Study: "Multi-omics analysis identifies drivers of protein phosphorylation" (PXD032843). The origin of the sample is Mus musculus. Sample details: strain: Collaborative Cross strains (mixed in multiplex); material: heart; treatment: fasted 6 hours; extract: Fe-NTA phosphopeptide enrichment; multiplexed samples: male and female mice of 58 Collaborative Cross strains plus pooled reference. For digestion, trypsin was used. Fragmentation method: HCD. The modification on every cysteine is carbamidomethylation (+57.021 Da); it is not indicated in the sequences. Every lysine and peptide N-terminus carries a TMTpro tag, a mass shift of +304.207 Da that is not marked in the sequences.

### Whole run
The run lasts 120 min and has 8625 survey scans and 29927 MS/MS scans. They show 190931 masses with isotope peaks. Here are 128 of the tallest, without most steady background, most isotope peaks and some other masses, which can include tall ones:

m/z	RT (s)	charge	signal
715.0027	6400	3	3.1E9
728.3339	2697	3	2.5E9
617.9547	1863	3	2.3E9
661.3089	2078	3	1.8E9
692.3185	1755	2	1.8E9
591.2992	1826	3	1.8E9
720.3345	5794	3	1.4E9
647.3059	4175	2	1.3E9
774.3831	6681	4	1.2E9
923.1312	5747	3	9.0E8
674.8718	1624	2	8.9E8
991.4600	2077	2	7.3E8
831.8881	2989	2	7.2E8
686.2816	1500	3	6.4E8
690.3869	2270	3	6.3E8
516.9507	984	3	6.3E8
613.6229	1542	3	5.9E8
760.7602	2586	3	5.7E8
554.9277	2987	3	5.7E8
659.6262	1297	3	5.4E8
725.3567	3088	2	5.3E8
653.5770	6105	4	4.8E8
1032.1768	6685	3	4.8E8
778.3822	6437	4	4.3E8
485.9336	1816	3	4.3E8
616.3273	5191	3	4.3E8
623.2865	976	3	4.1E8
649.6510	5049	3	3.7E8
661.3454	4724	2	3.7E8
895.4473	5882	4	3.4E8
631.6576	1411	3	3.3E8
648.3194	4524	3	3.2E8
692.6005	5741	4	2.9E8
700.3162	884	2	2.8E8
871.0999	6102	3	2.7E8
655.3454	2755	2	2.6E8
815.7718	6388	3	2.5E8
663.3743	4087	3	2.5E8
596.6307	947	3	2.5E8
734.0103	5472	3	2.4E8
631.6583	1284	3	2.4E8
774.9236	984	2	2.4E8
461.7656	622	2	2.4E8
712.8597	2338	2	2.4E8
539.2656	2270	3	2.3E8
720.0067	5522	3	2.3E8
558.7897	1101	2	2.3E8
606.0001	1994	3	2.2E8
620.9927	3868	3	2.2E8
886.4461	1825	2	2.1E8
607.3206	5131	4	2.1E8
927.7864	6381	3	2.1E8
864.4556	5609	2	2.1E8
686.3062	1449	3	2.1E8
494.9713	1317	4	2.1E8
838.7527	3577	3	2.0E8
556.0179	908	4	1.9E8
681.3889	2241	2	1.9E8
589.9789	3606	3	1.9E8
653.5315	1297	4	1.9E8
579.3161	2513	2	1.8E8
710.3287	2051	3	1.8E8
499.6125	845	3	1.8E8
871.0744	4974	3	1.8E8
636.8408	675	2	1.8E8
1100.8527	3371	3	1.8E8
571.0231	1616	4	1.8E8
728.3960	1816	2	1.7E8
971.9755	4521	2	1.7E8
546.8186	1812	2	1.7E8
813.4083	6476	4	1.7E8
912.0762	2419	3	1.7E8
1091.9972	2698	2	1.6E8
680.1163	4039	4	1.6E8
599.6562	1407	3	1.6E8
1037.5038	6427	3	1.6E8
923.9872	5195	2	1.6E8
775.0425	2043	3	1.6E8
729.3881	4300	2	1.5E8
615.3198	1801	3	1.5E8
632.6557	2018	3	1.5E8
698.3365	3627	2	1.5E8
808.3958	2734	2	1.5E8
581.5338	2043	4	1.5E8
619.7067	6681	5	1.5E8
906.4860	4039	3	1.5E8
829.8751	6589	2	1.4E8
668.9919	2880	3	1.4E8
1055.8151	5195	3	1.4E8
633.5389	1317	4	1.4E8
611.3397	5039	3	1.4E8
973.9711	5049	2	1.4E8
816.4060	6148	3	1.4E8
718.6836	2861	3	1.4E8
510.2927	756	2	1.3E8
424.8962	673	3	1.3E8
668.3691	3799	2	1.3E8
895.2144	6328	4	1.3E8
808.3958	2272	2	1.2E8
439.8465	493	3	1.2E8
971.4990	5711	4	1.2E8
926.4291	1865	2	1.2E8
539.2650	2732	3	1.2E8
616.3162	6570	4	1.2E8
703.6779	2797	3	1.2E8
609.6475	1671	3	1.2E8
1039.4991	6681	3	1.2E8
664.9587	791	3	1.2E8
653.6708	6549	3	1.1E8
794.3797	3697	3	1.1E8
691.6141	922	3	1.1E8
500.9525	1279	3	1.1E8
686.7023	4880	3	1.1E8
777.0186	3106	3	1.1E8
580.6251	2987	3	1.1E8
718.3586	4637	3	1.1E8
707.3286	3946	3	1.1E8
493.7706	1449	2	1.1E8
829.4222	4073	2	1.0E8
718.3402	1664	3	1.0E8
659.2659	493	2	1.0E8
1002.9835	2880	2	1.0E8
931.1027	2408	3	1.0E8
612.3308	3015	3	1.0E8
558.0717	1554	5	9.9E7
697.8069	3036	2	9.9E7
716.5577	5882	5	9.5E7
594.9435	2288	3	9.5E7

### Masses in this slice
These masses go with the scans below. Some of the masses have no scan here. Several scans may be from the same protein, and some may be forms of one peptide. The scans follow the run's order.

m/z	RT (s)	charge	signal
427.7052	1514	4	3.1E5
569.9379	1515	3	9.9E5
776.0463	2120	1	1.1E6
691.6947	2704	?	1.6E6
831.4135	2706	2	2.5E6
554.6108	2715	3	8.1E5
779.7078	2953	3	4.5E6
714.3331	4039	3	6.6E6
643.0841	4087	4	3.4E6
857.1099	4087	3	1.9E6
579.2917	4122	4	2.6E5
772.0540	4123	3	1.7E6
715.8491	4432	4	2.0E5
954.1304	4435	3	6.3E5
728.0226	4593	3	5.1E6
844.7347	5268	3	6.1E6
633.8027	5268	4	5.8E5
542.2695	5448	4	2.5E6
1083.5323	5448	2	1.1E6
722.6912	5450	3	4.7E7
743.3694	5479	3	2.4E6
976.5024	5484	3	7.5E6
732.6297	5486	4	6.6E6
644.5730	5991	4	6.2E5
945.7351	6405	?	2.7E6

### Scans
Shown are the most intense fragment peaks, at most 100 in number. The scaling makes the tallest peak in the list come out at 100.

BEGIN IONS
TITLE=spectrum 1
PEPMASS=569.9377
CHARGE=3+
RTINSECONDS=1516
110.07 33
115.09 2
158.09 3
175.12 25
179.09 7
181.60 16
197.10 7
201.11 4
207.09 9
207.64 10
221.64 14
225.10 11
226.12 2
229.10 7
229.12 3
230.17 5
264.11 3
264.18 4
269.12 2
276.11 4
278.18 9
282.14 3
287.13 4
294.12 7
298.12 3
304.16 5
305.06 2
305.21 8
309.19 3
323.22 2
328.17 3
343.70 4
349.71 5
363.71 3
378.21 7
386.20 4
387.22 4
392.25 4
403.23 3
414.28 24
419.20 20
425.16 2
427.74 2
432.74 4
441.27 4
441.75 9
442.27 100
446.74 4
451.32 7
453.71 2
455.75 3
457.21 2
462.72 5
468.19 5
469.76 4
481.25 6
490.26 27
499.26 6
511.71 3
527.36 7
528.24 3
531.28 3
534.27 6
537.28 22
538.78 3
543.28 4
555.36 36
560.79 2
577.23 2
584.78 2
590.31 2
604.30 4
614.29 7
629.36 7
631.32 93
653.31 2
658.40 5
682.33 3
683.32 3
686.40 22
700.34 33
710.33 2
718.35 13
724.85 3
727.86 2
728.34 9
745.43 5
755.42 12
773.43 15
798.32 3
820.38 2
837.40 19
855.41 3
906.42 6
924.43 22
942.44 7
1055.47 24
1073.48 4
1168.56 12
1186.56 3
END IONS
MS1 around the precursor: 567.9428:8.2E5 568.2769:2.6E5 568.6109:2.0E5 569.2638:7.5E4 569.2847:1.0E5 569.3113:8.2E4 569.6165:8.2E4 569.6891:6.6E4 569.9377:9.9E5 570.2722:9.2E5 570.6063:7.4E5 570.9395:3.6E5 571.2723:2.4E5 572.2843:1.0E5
Ranking:
1. HIMSHS(ph)PMVER | firm
Fragment matches: 110.07 = immonium H, 158.09 = y1-NH3+, 175.12 = y1+, 197.10 = internal-SH-CO, 201.11 = internal-PM-CO, 207.09 = internal-SH-H2O, 221.64 = b1++, 225.10 = internal-SH, 229.10 = internal-PM, 229.12 = internal-VE, 278.18 = b2++, 287.13 = y2-NH3+, 304.16 = y2+, 305.06 = internal-HS(ph), 305.21 = whole tag, 328.17 = internal-PMV, 343.70 = b3++, 378.21 = b4-H2O++, 386.20 = y3-NH3+, 387.22 = b4++, 403.23 = y3+, 414.28 = a1+, 419.20 = y7-H3PO4++, 442.27 = b1+, 446.74 = b5-H2O++, 455.75 = b5++, 457.21 = internal-PMVE, 462.72 = y8-H3PO4++, 468.19 = y7++, 490.26 = b6-H3PO4++, 511.71 = y8++, 527.36 = a2+, 528.24 = y9-H3PO4++, 534.27 = y4+, 537.28 = prec-H3PO4+++, 538.78 = b7-H3PO4++, 555.36 = b2+, 577.23 = y9++, 584.78 = y10-H3PO4++, 604.30 = b8-H3PO4++, 614.29 = y5-NH3+, 631.32 = y5+, 658.40 = a3+, 686.40 = b3+, 700.34 = y6-H3PO4+, 718.35 = b10-H3PO4++, 745.43 = a4+, 755.42 = b4-H2O+, 773.43 = b4+, 798.32 = y6+, 837.40 = y7-H3PO4+, 924.43 = y8-H3PO4+, 1055.47 = y9-H3PO4+, 1168.56 = y10-H3PO4+

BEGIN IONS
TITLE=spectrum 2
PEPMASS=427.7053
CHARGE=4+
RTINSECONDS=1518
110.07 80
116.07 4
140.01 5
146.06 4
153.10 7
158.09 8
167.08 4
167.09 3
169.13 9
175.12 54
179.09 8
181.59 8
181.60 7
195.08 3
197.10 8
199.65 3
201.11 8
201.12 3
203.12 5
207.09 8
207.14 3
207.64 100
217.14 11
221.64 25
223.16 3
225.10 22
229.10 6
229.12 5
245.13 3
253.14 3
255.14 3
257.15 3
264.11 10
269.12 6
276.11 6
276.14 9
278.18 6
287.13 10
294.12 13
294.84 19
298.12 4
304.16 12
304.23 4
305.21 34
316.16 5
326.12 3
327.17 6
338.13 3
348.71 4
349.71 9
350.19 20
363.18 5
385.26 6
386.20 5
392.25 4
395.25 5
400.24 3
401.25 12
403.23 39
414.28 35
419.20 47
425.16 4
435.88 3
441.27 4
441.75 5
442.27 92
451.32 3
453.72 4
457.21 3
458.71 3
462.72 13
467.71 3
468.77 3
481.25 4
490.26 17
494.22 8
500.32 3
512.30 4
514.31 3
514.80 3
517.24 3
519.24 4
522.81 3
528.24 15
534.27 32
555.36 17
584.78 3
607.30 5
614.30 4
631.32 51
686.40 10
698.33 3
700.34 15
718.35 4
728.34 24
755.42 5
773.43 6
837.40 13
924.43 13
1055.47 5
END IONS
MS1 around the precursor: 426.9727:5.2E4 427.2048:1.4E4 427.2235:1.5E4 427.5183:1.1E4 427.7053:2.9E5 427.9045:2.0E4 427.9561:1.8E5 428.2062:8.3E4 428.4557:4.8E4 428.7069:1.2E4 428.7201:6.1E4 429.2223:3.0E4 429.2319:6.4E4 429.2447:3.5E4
The same neutral mass as scan 1, at another charge and at about the same time. The peaks in common include that scan's b2++, b3+, b4+, y1+, y2+, y3+, y4+ and y5+.
Ranking:
1. HIMSHS(ph)PMVER | firm
Fragment matches: 110.07 = immonium H, 158.09 = y1-NH3+, 175.12 = y1+, 197.10 = internal-SH-CO, 201.11 = internal-PM-CO, 201.12 = internal-VE-CO, 207.09 = internal-SH-H2O, 217.14 = internal-IM-CO, 221.64 = b1++, 225.10 = internal-SH, 229.10 = internal-PM, 229.12 = internal-VE, 245.13 = internal-IM, 278.18 = b2++, 287.13 = y2-NH3+, 304.16 = y2+, 305.21 = whole tag, 316.16 = y5++, 386.20 = y3-NH3+, 403.23 = y3+, 414.28 = a1+, 419.20 = y7-H3PO4++, 442.27 = b1+, 457.21 = internal-PMVE, 462.72 = y8-H3PO4++, 490.26 = b6-H3PO4++, 517.24 = y4-NH3+, 528.24 = y9-H3PO4++, 534.27 = y4+, 555.36 = b2+, 584.78 = y10-H3PO4++, 614.30 = y5-NH3+, 631.32 = y5+, 686.40 = b3+, 700.34 = y6-H3PO4+, 718.35 = b10-H3PO4++, 755.42 = b4-H2O+, 773.43 = b4+, 837.40 = y7-H3PO4+, 924.43 = y8-H3PO4+, 1055.47 = y9-H3PO4+

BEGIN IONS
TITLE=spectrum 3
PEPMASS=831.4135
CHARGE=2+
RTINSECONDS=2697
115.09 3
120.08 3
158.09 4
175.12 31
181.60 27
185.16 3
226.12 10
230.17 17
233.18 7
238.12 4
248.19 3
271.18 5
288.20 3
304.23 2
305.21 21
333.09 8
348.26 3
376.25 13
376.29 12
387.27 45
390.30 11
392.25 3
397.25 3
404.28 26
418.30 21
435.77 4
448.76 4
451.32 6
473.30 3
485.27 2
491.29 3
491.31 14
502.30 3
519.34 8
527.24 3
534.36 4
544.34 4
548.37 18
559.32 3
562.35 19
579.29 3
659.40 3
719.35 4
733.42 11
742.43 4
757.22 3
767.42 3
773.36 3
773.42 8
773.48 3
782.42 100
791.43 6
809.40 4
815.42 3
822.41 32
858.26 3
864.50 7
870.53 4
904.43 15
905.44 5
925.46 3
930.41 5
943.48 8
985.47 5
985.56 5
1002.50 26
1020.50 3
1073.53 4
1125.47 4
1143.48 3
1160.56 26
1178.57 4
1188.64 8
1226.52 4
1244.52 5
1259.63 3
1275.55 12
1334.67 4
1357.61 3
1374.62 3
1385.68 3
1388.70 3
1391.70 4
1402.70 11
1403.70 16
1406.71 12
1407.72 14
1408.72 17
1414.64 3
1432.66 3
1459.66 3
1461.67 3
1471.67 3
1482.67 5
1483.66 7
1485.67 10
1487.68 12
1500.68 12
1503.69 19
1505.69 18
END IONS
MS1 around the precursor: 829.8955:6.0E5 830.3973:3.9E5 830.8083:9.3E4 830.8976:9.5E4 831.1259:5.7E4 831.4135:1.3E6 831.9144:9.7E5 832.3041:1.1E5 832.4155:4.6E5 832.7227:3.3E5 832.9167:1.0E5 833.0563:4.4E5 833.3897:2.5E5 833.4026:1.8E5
Ranking:
1. VSAPPSAASTFS(ph)R | tentative
2. VSAPPSAAS(ph)TFSR | speculative
3. VSAPPSAAST(ph)FSR | speculative
The site of the modification is ambiguous.
Fragment matches for the leading candidate: 120.08 = immonium F, 158.09 = y1-NH3+, 175.12 = y1+, 305.21 = whole tag, 376.29 = a1+, 404.28 = b1+, 473.30 = b2-H2O+, 491.31 = b2+, 534.36 = a3+, 544.34 = b3-H2O+, 562.35 = b3+, 579.29 = y5-H3PO4+, 659.40 = b4+, 782.42 = prec-H3PO4++, 822.41 = prec-H2O++, 905.44 = y9-H3PO4+, 985.56 = b8+, 1002.50 = y10-H3PO4+, 1073.53 = y11-H3PO4+, 1160.56 = y12-H3PO4+

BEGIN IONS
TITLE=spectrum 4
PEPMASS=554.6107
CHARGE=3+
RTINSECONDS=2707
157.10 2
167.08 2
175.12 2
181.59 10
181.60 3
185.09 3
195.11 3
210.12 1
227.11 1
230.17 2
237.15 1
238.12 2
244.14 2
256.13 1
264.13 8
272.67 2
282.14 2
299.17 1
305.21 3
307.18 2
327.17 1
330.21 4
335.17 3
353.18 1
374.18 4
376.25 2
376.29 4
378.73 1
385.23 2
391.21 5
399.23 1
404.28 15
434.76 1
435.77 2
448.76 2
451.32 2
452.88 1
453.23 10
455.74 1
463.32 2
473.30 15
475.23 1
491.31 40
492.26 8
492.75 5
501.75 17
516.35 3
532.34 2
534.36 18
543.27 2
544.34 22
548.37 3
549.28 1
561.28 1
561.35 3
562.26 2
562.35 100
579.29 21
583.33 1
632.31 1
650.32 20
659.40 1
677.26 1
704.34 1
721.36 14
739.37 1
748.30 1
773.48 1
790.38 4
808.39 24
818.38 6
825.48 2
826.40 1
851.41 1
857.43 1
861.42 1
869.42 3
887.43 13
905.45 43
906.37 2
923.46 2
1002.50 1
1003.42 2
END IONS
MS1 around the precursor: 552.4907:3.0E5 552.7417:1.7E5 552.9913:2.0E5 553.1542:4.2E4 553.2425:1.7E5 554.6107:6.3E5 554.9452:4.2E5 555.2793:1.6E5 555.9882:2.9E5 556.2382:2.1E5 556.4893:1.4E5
Ranking:
1. VSAPPSAASTFS(ph)R | good
Fragment matches: 157.10 = internal-PS-CO, 167.08 = internal-PS-H2O, 175.12 = y1+, 185.09 = internal-PS, 195.11 = internal-PP, 238.12 = internal-SAP-H2O, 244.14 = y2-H3PO4+, 256.13 = internal-SAP, 264.13 = internal-PPS-H2O, 282.14 = internal-PPS, 305.21 = whole tag, 327.17 = internal-PSAA, 353.18 = internal-SAPP, 376.29 = a1+, 391.21 = y3-H3PO4+, 404.28 = b1+, 453.23 = y9-H3PO4++, 463.32 = a2+, 473.30 = b2-H2O+, 491.31 = b2+, 492.26 = y4-H3PO4+, 501.75 = y10-H3PO4++, 534.36 = a3+, 544.34 = b3-H2O+, 562.35 = b3+, 579.29 = y5-H3PO4+, 650.32 = y6-H3PO4+, 659.40 = b4+, 677.26 = y5+, 721.36 = y7-H3PO4+, 748.30 = y6+, 808.39 = y8-H3PO4+, 825.48 = b6-H2O+, 905.45 = y9-H3PO4+, 906.37 = y8+, 1002.50 = y10-H3PO4+, 1003.42 = y9+

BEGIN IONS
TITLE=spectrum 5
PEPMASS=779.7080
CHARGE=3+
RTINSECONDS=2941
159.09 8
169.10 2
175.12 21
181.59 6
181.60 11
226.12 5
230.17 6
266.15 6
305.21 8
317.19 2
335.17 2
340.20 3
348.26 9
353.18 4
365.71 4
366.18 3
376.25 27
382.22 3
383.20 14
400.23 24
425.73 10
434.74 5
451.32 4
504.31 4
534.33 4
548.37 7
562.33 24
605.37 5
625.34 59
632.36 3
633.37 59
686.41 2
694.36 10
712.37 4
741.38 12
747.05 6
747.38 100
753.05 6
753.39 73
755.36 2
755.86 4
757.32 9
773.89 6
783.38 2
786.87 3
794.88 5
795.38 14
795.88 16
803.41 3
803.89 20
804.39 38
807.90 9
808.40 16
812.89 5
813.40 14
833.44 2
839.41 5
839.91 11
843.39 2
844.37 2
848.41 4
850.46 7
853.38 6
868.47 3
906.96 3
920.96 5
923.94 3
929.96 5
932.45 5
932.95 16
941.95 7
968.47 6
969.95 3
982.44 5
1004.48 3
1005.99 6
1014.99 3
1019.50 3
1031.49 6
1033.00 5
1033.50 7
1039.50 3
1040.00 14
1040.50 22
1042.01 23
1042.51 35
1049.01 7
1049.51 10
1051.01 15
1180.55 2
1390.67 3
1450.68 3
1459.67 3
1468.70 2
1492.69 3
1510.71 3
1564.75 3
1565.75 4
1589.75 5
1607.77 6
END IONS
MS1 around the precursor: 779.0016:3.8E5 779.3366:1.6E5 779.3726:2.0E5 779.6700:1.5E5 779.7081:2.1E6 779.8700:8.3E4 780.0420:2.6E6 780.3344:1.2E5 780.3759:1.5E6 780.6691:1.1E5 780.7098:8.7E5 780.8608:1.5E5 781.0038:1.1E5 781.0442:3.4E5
Ranking:
1. AWAPPASSMADRS(ph)PQPQR | fair
2. AWAPPAS(ph)SMADRSPQPQR | speculative
3. AWAPPASS(ph)MADRSPQPQR | speculative
The site of the modification is ambiguous.
Fragment matches for the leading candidate: 159.09 = immonium W, 175.12 = y1+, 266.15 = internal-APP, 305.21 = whole tag, 348.26 = a1+, 353.18 = internal-PPAS, 376.25 = b1+, 382.22 = y3-H2O+, 383.20 = y3-NH3+, 400.23 = y3+, 425.73 = y7-H3PO4++, 534.33 = a2+, 562.33 = b2+, 605.37 = a3+, 625.34 = y5+, 633.37 = b3+, 694.36 = y6-H3PO4+, 747.05 = prec-H3PO4+++, 755.36 = y14-H3PO4++, 755.86 = y14-H3PO4++ isotope, 803.89 = y15-H3PO4++, 804.39 = y15-H3PO4++ isotope, 807.90 = b13-H3PO4++, 808.40 = b13-H3PO4++ isotope, 839.41 = y16-H3PO4++, 844.37 = y15-NH3++, 850.46 = y7-H3PO4+, 932.45 = y17-H3PO4++

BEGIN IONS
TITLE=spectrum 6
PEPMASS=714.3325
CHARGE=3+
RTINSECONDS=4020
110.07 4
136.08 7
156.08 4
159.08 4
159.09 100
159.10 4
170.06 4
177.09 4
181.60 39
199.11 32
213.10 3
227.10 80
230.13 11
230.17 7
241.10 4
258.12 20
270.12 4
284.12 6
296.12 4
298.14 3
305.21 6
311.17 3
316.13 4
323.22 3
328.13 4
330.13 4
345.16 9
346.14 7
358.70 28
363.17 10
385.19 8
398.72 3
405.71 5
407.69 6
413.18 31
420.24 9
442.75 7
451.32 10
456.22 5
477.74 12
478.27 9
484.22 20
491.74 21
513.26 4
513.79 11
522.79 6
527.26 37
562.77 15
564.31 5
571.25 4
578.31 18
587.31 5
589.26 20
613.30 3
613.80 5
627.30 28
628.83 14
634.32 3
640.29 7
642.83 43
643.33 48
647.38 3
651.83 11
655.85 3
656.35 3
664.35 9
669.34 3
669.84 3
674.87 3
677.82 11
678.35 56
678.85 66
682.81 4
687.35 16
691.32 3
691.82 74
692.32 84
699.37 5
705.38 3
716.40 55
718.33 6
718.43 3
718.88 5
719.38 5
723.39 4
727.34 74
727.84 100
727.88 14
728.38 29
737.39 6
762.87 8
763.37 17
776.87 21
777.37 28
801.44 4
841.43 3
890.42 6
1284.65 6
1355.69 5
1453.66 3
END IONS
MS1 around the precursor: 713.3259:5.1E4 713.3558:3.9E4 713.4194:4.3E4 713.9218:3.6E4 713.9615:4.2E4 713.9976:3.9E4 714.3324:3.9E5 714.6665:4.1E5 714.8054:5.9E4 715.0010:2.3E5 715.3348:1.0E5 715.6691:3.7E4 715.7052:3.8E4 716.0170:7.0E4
Ranking:
1. DRAS(ph)PAAAEEAVPEWAS | firm
Fragment matches: 159.08 = y2-H2O+, 159.09 = immonium W, 177.09 = y2+, 199.11 = internal-PE-CO, 227.10 = internal-PE, 230.13 = internal-WA-CO, 258.12 = internal-WA, 305.21 = whole tag, 311.17 = internal-PAAA, 316.13 = internal-EW, 330.13 = internal-AEE, 345.16 = y3-H2O+, 358.70 = b4-H3PO4++, 363.17 = y3+, 407.69 = b4++, 413.18 = internal-PEW, 420.24 = b1+, 442.75 = b6-H3PO4++, 456.22 = b5++, 478.27 = b7-H3PO4++, 484.22 = internal-PEWA, 491.74 = b6++, 513.79 = b8-H3PO4++, 527.26 = b7++, 562.77 = b8++, 571.25 = y5-H2O+, 578.31 = b9-H3PO4++, 589.26 = y5+, 627.30 = b9++, 642.83 = b10-H3PO4++, 643.33 = b10-H3PO4++ isotope, 647.38 = b3+, 678.35 = b11-H3PO4++, 678.85 = b11-H3PO4++ isotope, 682.81 = b10-H2O++, 691.82 = b10++, 692.32 = b10++ isotope, 716.40 = b4-H3PO4+, 718.33 = b11-H2O++, 727.34 = b11++, 727.84 = b11++ isotope, 727.88 = b12-H3PO4++, 776.87 = b12++, 777.37 = b12++ isotope, 1284.65 = b10-H3PO4+, 1355.69 = b11-H3PO4+, 1453.66 = b11+

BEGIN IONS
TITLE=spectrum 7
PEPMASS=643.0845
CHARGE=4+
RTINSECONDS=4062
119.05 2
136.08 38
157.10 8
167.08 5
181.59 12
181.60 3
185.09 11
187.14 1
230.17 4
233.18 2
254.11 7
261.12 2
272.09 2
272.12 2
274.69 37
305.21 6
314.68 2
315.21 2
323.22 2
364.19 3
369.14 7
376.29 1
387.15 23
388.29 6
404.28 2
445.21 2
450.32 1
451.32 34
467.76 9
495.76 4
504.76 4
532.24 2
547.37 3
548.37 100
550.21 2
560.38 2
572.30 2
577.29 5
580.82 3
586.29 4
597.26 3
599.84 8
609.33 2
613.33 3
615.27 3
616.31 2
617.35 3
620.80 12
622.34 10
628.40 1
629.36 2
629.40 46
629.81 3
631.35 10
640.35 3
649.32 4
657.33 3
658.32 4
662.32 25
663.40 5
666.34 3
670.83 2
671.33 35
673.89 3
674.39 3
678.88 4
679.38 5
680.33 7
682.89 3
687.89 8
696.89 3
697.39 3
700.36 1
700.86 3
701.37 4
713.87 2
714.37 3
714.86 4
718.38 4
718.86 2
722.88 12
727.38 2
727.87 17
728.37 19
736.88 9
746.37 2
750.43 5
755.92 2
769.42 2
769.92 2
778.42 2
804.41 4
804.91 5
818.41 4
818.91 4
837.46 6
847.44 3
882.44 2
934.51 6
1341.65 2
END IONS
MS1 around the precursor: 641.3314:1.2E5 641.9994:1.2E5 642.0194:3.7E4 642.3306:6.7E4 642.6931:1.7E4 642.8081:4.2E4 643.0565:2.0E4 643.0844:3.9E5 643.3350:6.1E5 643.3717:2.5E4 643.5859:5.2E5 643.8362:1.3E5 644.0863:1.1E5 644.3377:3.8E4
Ranking:
1. VRS(ph)PPSYSTLYPSSDPK | firm
Fragment matches: 136.08 = immonium Y, 157.10 = internal-PS-CO, 167.08 = internal-PS-H2O, 185.09 = internal-PS, 254.11 = internal-PSS-H2O, 261.12 = internal-YP, 272.12 = internal-PSS, 274.69 = y2++, 305.21 = whole tag, 315.21 = b3-H3PO4++, 364.19 = b3++, 376.29 = a1+, 387.15 = internal-PSSD, 404.28 = b1+, 445.21 = internal-PPSY, 451.32 = y1+, 467.76 = y6++, 495.76 = b6-H2O++, 504.76 = b6++, 532.24 = internal-PPSYS, 548.37 = y2+, 560.38 = b2+, 577.29 = b7-H2O++, 580.82 = b8-H3PO4++, 586.29 = b7++, 620.80 = b8-H2O++, 629.40 = b3-H3PO4+, 629.81 = b8++, 631.35 = b9-H3PO4++, 649.32 = internal-PSYSTL, 663.40 = y3+, 671.33 = b9-H2O++, 680.33 = b9++, 687.89 = b10-H3PO4++, 727.38 = b3+, 727.87 = b10-H2O++, 728.37 = b10-H2O++ isotope, 736.88 = b10++, 750.43 = y4+, 769.42 = b11-H3PO4++, 769.92 = b11-H3PO4++ isotope, 818.41 = b11++, 818.91 = b11++ isotope, 837.46 = y5+, 934.51 = y6+, 1341.65 = b9-H2O+

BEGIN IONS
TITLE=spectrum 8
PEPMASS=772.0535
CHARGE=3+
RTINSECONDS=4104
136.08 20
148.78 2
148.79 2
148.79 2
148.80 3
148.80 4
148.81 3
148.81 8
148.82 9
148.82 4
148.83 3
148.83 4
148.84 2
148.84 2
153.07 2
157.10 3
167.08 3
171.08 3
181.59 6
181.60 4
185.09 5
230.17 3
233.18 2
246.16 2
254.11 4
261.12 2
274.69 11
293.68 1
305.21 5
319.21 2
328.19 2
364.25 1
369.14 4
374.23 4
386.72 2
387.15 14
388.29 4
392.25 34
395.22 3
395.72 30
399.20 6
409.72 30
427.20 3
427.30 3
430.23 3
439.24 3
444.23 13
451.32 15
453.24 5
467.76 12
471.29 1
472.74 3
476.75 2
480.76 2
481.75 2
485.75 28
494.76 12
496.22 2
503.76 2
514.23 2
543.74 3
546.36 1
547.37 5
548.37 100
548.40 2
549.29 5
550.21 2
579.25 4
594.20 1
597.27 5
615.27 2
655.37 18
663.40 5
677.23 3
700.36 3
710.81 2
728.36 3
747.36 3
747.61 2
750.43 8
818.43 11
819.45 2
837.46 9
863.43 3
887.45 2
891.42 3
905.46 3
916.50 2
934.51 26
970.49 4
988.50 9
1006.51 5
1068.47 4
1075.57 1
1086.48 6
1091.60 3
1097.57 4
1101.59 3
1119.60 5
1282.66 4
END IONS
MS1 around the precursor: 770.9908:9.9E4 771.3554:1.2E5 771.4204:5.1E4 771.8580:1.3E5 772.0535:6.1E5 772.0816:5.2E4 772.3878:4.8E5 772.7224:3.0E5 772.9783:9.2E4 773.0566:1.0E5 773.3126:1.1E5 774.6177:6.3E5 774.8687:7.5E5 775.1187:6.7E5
Compared with scan 7, this peptide measures about 255.17 Da lighter. Shared peaks include scan 7's y1+, y2+, y2++, y3+, y4+, y5+, y6+ and y6++.
Ranking:
1. SPPS(ph)YSTLYPSSDPK | good
Fragment matches: 136.08 = immonium Y, 157.10 = internal-PS-CO, 167.08 = internal-PS-H2O, 185.09 = internal-PS, 261.12 = internal-YP, 274.69 = y2++, 305.21 = whole tag, 364.25 = a1+, 387.15 = internal-PSSD, 392.25 = b1+, 451.32 = y1+, 467.76 = y6++, 471.29 = b2-H2O+, 548.37 = y2+, 549.29 = y7++, 655.37 = b4-H3PO4+, 663.40 = y3+, 750.43 = y4+, 818.43 = b5-H3PO4+, 819.45 = y5-H2O+, 837.46 = y5+, 905.46 = b6-H3PO4+, 916.50 = y6-H2O+, 934.51 = y6+, 1006.51 = b7-H3PO4+, 1086.48 = b7-H2O+, 1097.57 = y7+, 1119.60 = b8-H3PO4+, 1282.66 = b9-H3PO4+

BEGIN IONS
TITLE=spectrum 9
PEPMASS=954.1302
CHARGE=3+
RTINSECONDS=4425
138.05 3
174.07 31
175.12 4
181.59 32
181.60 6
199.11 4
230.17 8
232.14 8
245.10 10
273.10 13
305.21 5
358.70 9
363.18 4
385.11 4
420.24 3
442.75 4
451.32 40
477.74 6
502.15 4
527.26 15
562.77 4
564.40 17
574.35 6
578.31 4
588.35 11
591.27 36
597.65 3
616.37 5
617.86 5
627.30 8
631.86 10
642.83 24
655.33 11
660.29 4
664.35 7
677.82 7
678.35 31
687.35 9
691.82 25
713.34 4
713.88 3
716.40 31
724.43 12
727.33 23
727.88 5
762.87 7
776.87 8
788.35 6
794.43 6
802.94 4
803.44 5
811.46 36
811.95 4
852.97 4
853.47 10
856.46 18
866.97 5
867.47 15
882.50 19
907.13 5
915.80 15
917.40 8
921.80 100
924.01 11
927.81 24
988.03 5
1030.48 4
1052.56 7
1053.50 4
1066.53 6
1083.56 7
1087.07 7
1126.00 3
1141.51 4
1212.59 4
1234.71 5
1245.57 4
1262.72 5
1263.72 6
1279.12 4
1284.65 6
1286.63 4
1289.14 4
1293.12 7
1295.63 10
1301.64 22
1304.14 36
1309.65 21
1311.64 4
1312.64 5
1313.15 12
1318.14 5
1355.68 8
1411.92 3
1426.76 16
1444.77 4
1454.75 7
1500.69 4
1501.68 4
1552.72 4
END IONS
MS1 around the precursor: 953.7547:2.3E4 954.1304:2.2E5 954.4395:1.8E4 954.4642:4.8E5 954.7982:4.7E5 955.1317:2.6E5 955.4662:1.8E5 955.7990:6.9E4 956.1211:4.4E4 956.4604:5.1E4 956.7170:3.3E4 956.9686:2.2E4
Ranking:
1. TARPFGIQSPGTSQIEQS(ph)PMMGR | good
Fragment matches: 175.12 = y1+, 232.14 = y2+, 305.21 = whole tag, 363.18 = y3+, 588.35 = b8++, 591.27 = y5+, 616.37 = b3-NH3+, 631.86 = b9++, 660.29 = y6-H3PO4+, 788.35 = y7-H3PO4+, 802.94 = b13++, 803.44 = b13++ isotope, 866.97 = b14++, 917.40 = y8-H3PO4+, 988.03 = b16++, 1030.48 = y9-H3PO4+, 1245.57 = y11-H3PO4+, 1262.72 = b9+, 1263.72 = b9+ isotope, 1500.69 = y14-H3PO4+, 1501.68 = y14-H3PO4+ isotope

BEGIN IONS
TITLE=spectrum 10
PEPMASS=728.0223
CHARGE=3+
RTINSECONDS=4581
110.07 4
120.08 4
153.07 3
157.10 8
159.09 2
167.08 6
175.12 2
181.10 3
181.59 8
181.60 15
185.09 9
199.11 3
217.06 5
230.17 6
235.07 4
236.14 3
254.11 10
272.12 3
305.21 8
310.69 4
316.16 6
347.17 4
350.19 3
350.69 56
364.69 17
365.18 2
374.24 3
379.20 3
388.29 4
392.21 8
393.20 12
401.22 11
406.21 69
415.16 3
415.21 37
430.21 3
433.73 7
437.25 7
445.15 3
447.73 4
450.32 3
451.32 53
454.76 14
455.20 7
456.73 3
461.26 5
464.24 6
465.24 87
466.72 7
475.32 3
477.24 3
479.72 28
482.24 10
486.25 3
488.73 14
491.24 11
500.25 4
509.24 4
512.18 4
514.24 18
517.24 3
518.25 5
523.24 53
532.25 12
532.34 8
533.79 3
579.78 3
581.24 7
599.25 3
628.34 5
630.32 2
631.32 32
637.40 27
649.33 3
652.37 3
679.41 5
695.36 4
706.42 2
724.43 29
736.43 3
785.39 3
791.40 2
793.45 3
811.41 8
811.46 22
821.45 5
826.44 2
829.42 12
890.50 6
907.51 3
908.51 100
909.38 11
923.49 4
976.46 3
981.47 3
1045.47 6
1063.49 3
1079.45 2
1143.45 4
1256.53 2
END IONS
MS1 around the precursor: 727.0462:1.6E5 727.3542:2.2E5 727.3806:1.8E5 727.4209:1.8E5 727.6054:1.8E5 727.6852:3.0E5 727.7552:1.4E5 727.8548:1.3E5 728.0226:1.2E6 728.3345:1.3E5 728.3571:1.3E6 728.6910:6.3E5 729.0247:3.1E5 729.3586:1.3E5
Ranking:
1. CPS(ph)PTM(ox)SLPSSWK | firm
Fragment matches: 157.10 = internal-PS-CO, 159.09 = immonium W, 167.08 = internal-PS-H2O, 181.10 = internal-PT-H2O, 185.09 = internal-PS, 199.11 = internal-PT, 217.06 = internal-M(ox)S-H2O, 235.07 = internal-M(ox)S, 254.11 = internal-PSS-H2O, 272.12 = internal-PSS, 305.21 = whole tag, 310.69 = y2-NH3++, 437.25 = a1+, 451.32 = y1+, 454.76 = y5++, 465.24 = b1+, 628.34 = y8++, 631.32 = b3-H3PO4+, 637.40 = y2+, 695.36 = prec-H3PO4+++, 706.42 = y3-H2O+, 724.43 = y3+, 793.45 = y4-H2O+, 811.46 = y4+, 829.42 = b5-H3PO4+, 890.50 = y5-H2O+, 908.51 = y5+, 909.38 = b5-H2O+, 976.46 = b6-H3PO4+, 1063.49 = b7-H3PO4+, 1143.45 = b7-H2O+, 1256.53 = b8-H2O+

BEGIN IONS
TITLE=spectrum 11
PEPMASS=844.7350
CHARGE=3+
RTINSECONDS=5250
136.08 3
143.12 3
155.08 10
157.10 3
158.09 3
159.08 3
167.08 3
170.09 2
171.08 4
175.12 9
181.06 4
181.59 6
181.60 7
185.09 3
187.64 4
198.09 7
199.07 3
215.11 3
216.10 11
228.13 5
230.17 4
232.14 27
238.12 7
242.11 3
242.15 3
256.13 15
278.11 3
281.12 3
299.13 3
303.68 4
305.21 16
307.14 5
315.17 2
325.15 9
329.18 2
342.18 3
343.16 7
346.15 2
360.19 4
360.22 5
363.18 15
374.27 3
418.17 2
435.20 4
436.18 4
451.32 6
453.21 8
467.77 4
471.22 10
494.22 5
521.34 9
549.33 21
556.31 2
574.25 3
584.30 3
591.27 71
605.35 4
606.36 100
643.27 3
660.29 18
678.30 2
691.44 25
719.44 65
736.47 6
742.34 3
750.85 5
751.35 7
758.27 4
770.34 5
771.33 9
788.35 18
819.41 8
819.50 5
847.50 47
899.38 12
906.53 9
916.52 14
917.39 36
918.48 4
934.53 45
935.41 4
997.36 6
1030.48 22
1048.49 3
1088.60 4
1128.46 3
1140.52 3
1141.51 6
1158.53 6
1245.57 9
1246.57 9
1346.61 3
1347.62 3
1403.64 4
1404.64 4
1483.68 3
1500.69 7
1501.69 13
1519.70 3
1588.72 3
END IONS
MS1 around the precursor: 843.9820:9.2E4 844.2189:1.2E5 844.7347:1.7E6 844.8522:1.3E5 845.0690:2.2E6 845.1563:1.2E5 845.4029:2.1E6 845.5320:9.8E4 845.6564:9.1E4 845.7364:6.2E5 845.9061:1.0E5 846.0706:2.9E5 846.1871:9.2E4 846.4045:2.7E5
Against scan 9, this peptide measures about 328.19 Da lighter. The peaks in common include scan 9's y1+, y2+, y3+ and y5+. Moved by the same mass: that scan's b9+ to 934.53 (b6+ here).
Ranking:
1. PFGIQSPGTSQIEQS(ph)PMMGR | firm
Fragment matches: 155.08 = internal-PG, 157.10 = internal-SP-CO, 158.09 = y1-NH3+, 159.08 = internal-GT, 167.08 = internal-SP-H2O, 175.12 = y1+, 185.09 = internal-SP, 198.09 = internal-QS-H2O, 215.11 = y2-NH3+, 216.10 = internal-QS, 232.14 = y2+, 238.12 = internal-PGT-H2O, 242.11 = internal-SPG, 242.15 = internal-IQ, 256.13 = internal-PGT, 305.21 = whole tag, 329.18 = internal-IQS, 343.16 = internal-SPGT, 346.15 = y3-NH3+, 363.18 = y3+, 374.27 = a1+, 471.22 = internal-PGTSQ, 494.22 = y4+, 521.34 = a2+, 549.33 = b2+, 574.25 = y5-NH3+, 584.30 = internal-PGTSQI, 591.27 = y5+, 606.36 = b3+, 660.29 = y6-H3PO4+, 691.44 = a4+, 719.44 = b4+, 750.85 = y14-H3PO4++, 751.35 = y14-H3PO4++ isotope, 758.27 = y6+, 788.35 = y7-H3PO4+, 819.50 = a5+, 847.50 = b5+, 906.53 = a6+, 916.52 = b6-H2O+, 917.39 = y8-H3PO4+, 934.53 = b6+, 997.36 = y8-H2O+, 1030.48 = y9-H3PO4+, 1088.60 = b8+, 1128.46 = y9+, 1158.53 = y10-H3PO4+, 1245.57 = y11-H3PO4+, 1246.57 = y11-H3PO4+ isotope, 1346.61 = y12-H3PO4+, 1347.62 = y12-H3PO4+ isotope, 1403.64 = y13-H3PO4+, 1404.64 = y13-H3PO4+ isotope, 1500.69 = y14-H3PO4+, 1501.69 = y14-H3PO4+ isotope

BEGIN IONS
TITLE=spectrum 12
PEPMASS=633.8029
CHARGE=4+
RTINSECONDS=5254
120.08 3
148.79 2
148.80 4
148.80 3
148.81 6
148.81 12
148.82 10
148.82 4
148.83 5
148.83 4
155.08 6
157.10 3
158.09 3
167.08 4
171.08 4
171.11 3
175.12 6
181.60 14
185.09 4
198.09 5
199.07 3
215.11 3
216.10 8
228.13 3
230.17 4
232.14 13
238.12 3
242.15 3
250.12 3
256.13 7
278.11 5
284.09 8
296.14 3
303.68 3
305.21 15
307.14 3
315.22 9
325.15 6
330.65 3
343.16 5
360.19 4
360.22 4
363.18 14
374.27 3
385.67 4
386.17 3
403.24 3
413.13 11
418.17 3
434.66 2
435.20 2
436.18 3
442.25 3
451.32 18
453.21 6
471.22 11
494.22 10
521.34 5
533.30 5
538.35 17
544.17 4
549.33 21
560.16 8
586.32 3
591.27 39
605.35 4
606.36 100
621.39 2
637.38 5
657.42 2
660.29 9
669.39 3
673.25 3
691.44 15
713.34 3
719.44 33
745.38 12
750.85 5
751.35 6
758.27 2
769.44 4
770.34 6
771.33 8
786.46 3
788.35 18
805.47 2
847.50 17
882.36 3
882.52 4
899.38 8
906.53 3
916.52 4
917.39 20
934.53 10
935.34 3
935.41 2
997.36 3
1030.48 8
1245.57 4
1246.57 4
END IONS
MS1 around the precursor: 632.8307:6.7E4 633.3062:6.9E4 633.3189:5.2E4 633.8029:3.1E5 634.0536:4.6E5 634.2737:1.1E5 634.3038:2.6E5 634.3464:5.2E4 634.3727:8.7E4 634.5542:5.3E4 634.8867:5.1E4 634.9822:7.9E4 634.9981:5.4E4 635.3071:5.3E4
The same neutral mass as scan 11, in a different charge state and at about the same time. The peaks in common include that scan's b5+, b6+, y1+, y2+, y3+, y4+, y5+ and y6+.
Ranking:
1. PFGIQSPGTSQIEQS(ph)PMMGR | firm
Fragment matches: 120.08 = immonium F, 155.08 = internal-PG, 157.10 = internal-SP-CO, 158.09 = y1-NH3+, 167.08 = internal-SP-H2O, 171.11 = internal-GI, 175.12 = y1+, 185.09 = internal-SP, 198.09 = internal-QS-H2O, 215.11 = y2-NH3+, 216.10 = internal-QS, 232.14 = y2+, 238.12 = internal-PGT-H2O, 242.15 = internal-IQ, 256.13 = internal-PGT, 296.14 = y5++, 305.21 = whole tag, 330.65 = y6-H3PO4++, 343.16 = internal-SPGT, 363.18 = y3+, 374.27 = a1+, 434.66 = y7-H2O++, 471.22 = internal-PGTSQ, 494.22 = y4+, 521.34 = a2+, 549.33 = b2+, 591.27 = y5+, 606.36 = b3+, 660.29 = y6-H3PO4+, 691.44 = a4+, 719.44 = b4+, 750.85 = y14-H3PO4++, 751.35 = y14-H3PO4++ isotope, 758.27 = y6+, 788.35 = y7-H3PO4+, 847.50 = b5+, 906.53 = a6+, 916.52 = b6-H2O+, 917.39 = y8-H3PO4+, 934.53 = b6+, 997.36 = y8-H2O+, 1030.48 = y9-H3PO4+, 1245.57 = y11-H3PO4+, 1246.57 = y11-H3PO4+ isotope

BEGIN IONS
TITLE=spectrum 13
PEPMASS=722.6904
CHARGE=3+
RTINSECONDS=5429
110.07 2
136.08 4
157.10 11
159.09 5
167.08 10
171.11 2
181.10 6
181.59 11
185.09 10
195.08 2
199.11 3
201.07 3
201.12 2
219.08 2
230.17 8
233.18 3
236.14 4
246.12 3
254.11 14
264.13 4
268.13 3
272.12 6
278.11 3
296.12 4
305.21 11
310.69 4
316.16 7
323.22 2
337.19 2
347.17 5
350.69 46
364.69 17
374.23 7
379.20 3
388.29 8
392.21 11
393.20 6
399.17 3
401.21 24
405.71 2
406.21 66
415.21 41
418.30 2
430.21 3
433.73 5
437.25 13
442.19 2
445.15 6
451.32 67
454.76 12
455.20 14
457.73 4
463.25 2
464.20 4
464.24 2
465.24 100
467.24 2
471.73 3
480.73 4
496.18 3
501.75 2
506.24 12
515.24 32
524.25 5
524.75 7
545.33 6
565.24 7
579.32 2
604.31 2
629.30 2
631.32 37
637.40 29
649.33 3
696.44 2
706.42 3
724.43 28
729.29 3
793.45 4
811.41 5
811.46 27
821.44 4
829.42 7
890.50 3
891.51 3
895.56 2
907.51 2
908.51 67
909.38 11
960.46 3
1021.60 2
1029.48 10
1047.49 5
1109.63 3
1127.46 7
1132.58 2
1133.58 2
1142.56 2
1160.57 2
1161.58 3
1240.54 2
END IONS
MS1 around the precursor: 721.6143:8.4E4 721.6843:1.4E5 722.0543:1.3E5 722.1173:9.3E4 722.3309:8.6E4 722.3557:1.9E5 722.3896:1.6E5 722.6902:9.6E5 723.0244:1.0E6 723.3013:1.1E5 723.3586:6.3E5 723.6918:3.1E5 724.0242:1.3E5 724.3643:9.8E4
Compared with scan 10, this peptide measures about 16.00 Da lighter. Recurring here: that scan's b1+, y1+, y2+, y3+, y4+, y5+ and y5++.
Ranking:
1. CPS(ph)PTMSLPSSWK | firm
Fragment matches: 157.10 = internal-PS-CO, 159.09 = immonium W, 167.08 = internal-PS-H2O, 171.11 = internal-PT-CO, 181.10 = internal-PT-H2O, 185.09 = internal-PS, 199.11 = internal-PT, 201.07 = internal-MS-H2O, 201.12 = internal-SL, 219.08 = internal-MS, 254.11 = internal-PSS-H2O, 272.12 = internal-PSS, 305.21 = whole tag, 310.69 = y2-NH3++, 437.25 = a1+, 451.32 = y1+, 454.76 = y5++, 465.24 = b1+, 631.32 = b3-H3PO4+, 637.40 = y2+, 706.42 = y3-H2O+, 724.43 = y3+, 729.29 = b3+, 793.45 = y4-H2O+, 811.46 = y4+, 829.42 = b5-H3PO4+, 890.50 = y5-H2O+, 908.51 = y5+, 909.38 = b5-H2O+, 960.46 = b6-H3PO4+, 1021.60 = y6+, 1047.49 = b7-H3PO4+, 1127.46 = b7-H2O+, 1160.57 = b8-H3PO4+, 1161.58 = b8-H3PO4+ isotope, 1240.54 = b8-H2O+

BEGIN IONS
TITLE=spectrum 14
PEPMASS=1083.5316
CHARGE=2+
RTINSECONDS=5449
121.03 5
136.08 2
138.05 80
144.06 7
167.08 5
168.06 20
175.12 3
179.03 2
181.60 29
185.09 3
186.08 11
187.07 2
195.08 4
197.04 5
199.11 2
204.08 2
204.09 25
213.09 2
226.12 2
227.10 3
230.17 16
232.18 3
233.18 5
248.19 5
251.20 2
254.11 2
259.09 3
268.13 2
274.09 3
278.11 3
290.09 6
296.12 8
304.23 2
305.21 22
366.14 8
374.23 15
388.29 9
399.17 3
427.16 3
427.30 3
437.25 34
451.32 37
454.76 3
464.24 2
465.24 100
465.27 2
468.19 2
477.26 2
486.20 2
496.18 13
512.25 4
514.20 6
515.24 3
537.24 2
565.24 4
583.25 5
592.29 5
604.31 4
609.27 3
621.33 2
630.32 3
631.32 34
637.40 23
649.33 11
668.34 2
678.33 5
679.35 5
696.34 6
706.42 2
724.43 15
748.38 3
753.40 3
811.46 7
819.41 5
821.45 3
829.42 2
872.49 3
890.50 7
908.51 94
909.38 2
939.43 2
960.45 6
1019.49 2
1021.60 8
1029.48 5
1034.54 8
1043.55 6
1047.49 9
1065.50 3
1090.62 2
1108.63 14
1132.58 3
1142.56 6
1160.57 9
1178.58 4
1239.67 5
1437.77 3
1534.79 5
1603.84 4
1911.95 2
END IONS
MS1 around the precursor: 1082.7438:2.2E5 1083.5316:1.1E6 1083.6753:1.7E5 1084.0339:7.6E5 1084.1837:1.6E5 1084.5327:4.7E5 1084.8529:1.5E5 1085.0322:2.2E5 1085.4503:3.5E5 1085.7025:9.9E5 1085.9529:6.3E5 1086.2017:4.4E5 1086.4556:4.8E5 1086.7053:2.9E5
Same neutral mass as scan 13, at another charge and at about the same time. Recurring here: scan 13's b1+, y1+, y2+, y3+, y4+, y5+ and y6+.
Ranking:
1. CPS(ph)PTMSLPSSWK | good
Fragment matches: 167.08 = internal-PS-H2O, 185.09 = internal-PS, 199.11 = internal-PT, 305.21 = whole tag, 437.25 = a1+, 451.32 = y1+, 465.24 = b1+, 631.32 = b3-H3PO4+, 637.40 = y2+, 706.42 = y3-H2O+, 724.43 = y3+, 811.46 = y4+, 829.42 = b5-H3PO4+, 890.50 = y5-H2O+, 908.51 = y5+, 909.38 = b5-H2O+, 960.45 = b6-H3PO4+, 1021.60 = y6+, 1034.54 = prec-H3PO4++, 1047.49 = b7-H3PO4+, 1090.62 = y7-H2O+, 1108.63 = y7+, 1160.57 = b8-H3PO4+, 1239.67 = y8+, 1437.77 = y10+, 1603.84 = y12-H3PO4+

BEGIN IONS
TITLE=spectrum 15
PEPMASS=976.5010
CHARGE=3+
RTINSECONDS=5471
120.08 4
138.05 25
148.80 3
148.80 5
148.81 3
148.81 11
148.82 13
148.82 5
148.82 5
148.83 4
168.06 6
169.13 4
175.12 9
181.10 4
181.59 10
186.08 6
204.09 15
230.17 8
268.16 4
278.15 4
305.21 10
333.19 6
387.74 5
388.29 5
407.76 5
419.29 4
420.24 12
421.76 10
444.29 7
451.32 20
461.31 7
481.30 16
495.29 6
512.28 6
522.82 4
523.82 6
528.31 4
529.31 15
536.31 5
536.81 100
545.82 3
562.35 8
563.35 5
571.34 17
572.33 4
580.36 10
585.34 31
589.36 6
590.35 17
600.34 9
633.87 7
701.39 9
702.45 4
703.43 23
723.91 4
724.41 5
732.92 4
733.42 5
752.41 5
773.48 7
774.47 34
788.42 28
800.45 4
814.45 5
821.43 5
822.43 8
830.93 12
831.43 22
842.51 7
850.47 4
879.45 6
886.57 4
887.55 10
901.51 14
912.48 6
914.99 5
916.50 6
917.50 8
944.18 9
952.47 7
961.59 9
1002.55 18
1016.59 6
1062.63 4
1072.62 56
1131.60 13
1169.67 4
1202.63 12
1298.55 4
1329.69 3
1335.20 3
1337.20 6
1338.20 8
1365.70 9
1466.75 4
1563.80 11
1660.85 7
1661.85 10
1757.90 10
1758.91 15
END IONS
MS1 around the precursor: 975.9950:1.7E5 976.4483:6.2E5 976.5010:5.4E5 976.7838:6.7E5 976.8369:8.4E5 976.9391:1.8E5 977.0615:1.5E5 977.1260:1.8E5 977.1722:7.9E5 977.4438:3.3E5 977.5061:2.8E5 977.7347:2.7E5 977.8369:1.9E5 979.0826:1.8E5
Ranking:
1. RPLGNFT(ph)PPPTYAETLSTAPVASR | firm
Fragment matches: 120.08 = immonium F, 175.12 = y1+, 268.16 = internal-PLG, 305.21 = whole tag, 333.19 = y3+, 421.76 = b5++, 461.31 = b1+, 495.29 = b6++, 512.28 = y5-NH3+, 529.31 = y5+, 536.81 = b7-H3PO4++, 585.34 = b8-H3PO4++, 600.34 = y6+, 633.87 = b9-H3PO4++, 701.39 = y7+, 732.92 = b11-H3PO4++, 733.42 = b11-H3PO4++ isotope, 788.42 = y8+, 814.45 = b12-H3PO4++, 830.93 = y16++, 831.43 = y16++ isotope, 842.51 = b5+, 879.45 = y17++, 901.51 = y9+, 1002.55 = y10+, 1072.62 = b7-H3PO4+, 1131.60 = y11+, 1169.67 = b8-H3PO4+, 1202.63 = y12+, 1365.70 = y13+, 1466.75 = y14+, 1563.80 = y15+, 1660.85 = y16+, 1661.85 = y16+ isotope, 1757.90 = y17+, 1758.91 = y17+ isotope

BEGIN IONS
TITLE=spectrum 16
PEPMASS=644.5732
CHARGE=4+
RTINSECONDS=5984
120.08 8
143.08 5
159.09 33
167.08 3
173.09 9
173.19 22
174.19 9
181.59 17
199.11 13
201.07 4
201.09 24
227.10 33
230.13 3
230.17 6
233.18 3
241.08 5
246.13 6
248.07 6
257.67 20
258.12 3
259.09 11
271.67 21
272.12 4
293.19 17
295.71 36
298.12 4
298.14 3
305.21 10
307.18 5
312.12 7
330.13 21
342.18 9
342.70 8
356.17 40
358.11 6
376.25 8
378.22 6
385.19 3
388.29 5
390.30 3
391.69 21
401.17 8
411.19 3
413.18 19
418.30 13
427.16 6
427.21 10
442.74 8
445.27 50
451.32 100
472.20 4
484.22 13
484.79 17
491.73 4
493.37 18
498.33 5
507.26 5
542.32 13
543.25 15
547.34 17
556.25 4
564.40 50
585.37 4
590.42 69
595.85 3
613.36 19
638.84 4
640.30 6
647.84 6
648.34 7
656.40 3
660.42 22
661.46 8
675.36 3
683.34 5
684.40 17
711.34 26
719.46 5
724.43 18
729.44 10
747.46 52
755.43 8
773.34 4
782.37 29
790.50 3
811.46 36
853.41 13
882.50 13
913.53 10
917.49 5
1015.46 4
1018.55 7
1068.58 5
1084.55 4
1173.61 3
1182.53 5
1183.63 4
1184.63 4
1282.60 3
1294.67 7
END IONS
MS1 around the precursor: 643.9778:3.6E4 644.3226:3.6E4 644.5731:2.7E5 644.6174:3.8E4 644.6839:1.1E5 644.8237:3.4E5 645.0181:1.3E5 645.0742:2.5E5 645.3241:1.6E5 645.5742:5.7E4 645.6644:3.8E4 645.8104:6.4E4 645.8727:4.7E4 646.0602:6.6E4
Ranking:
1. AS(ph)PAAAEEAVPEWASCLK | firm
Fragment matches: 159.09 = immonium W, 272.12 = internal-AAE, 305.21 = whole tag, 312.12 = internal-AEE-H2O, 330.13 = internal-AEE, 376.25 = b1+, 401.17 = internal-AAEE, 413.18 = internal-PEW, 445.27 = b2-H3PO4+, 451.32 = y1+, 484.22 = internal-PEWA, 542.32 = b3-H3PO4+, 543.25 = b2+, 564.40 = y2+, 613.36 = b4-H3PO4+, 638.84 = y8-H2O++, 640.30 = b3+, 647.84 = y8++, 648.34 = y8++ isotope, 683.34 = a4+, 684.40 = b5-H3PO4+, 711.34 = b4+, 724.43 = y3+, 755.43 = b6-H3PO4+, 782.37 = b5+, 811.46 = y4+, 853.41 = b6+, 882.50 = y5+, 1068.58 = y6+, 1084.55 = b9-H3PO4+, 1182.53 = b9+, 1183.63 = b10-H3PO4+, 1184.63 = b10-H3PO4+ isotope, 1294.67 = y8+

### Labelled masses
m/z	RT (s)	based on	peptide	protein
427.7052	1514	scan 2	HIMSHS(ph)PMVER	a variant or close relative of Synpo
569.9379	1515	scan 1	HIMSHS(ph)PMVER	a variant or close relative of Synpo
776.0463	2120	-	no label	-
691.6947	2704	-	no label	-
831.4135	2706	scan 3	VSAPPSAASTFS(ph)R (site uncertain)	Synpo
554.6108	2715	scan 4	VSAPPSAASTFS(ph)R	Synpo
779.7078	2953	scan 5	AWAPPASSMADRS(ph)PQPQR (site uncertain)	Synpo
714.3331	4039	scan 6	DRAS(ph)PAAAEEAVPEWAS	Synpo
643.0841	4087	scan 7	VRS(ph)PPSYSTLYPSSDPK	Synpo
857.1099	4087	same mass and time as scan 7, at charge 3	VRS(ph)PPSYSTLYPSSDPK	Synpo
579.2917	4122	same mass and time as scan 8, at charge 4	SPPS(ph)YSTLYPSSDPK	Synpo
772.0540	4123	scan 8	SPPS(ph)YSTLYPSSDPK	Synpo
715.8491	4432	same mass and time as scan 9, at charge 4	TARPFGIQSPGTSQIEQS(ph)PMMGR	Synpo
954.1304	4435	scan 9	TARPFGIQSPGTSQIEQS(ph)PMMGR	Synpo
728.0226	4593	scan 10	CPS(ph)PTM(ox)SLPSSWK	Synpo
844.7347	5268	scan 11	PFGIQSPGTSQIEQS(ph)PMMGR	Synpo
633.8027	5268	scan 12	PFGIQSPGTSQIEQS(ph)PMMGR	Synpo
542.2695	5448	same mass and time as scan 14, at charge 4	CPS(ph)PTMSLPSSWK	Synpo
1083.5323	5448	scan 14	CPS(ph)PTMSLPSSWK	Synpo
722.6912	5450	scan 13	CPS(ph)PTMSLPSSWK	Synpo
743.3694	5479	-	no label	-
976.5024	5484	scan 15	RPLGNFT(ph)PPPTYAETLSTAPVASR	Synpo
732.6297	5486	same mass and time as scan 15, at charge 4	RPLGNFT(ph)PPPTYAETLSTAPVASR	Synpo
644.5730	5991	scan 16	AS(ph)PAAAEEAVPEWASCLK	Synpo
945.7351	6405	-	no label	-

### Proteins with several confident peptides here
- Scans 1, 2, 3, 4, 5, 6, 7, 8, 9, 10, 11, 12, 13, 14, 15 and 16: 11 peptides of Synaptopodin (Synpo, Q8CC35) or of its close relatives.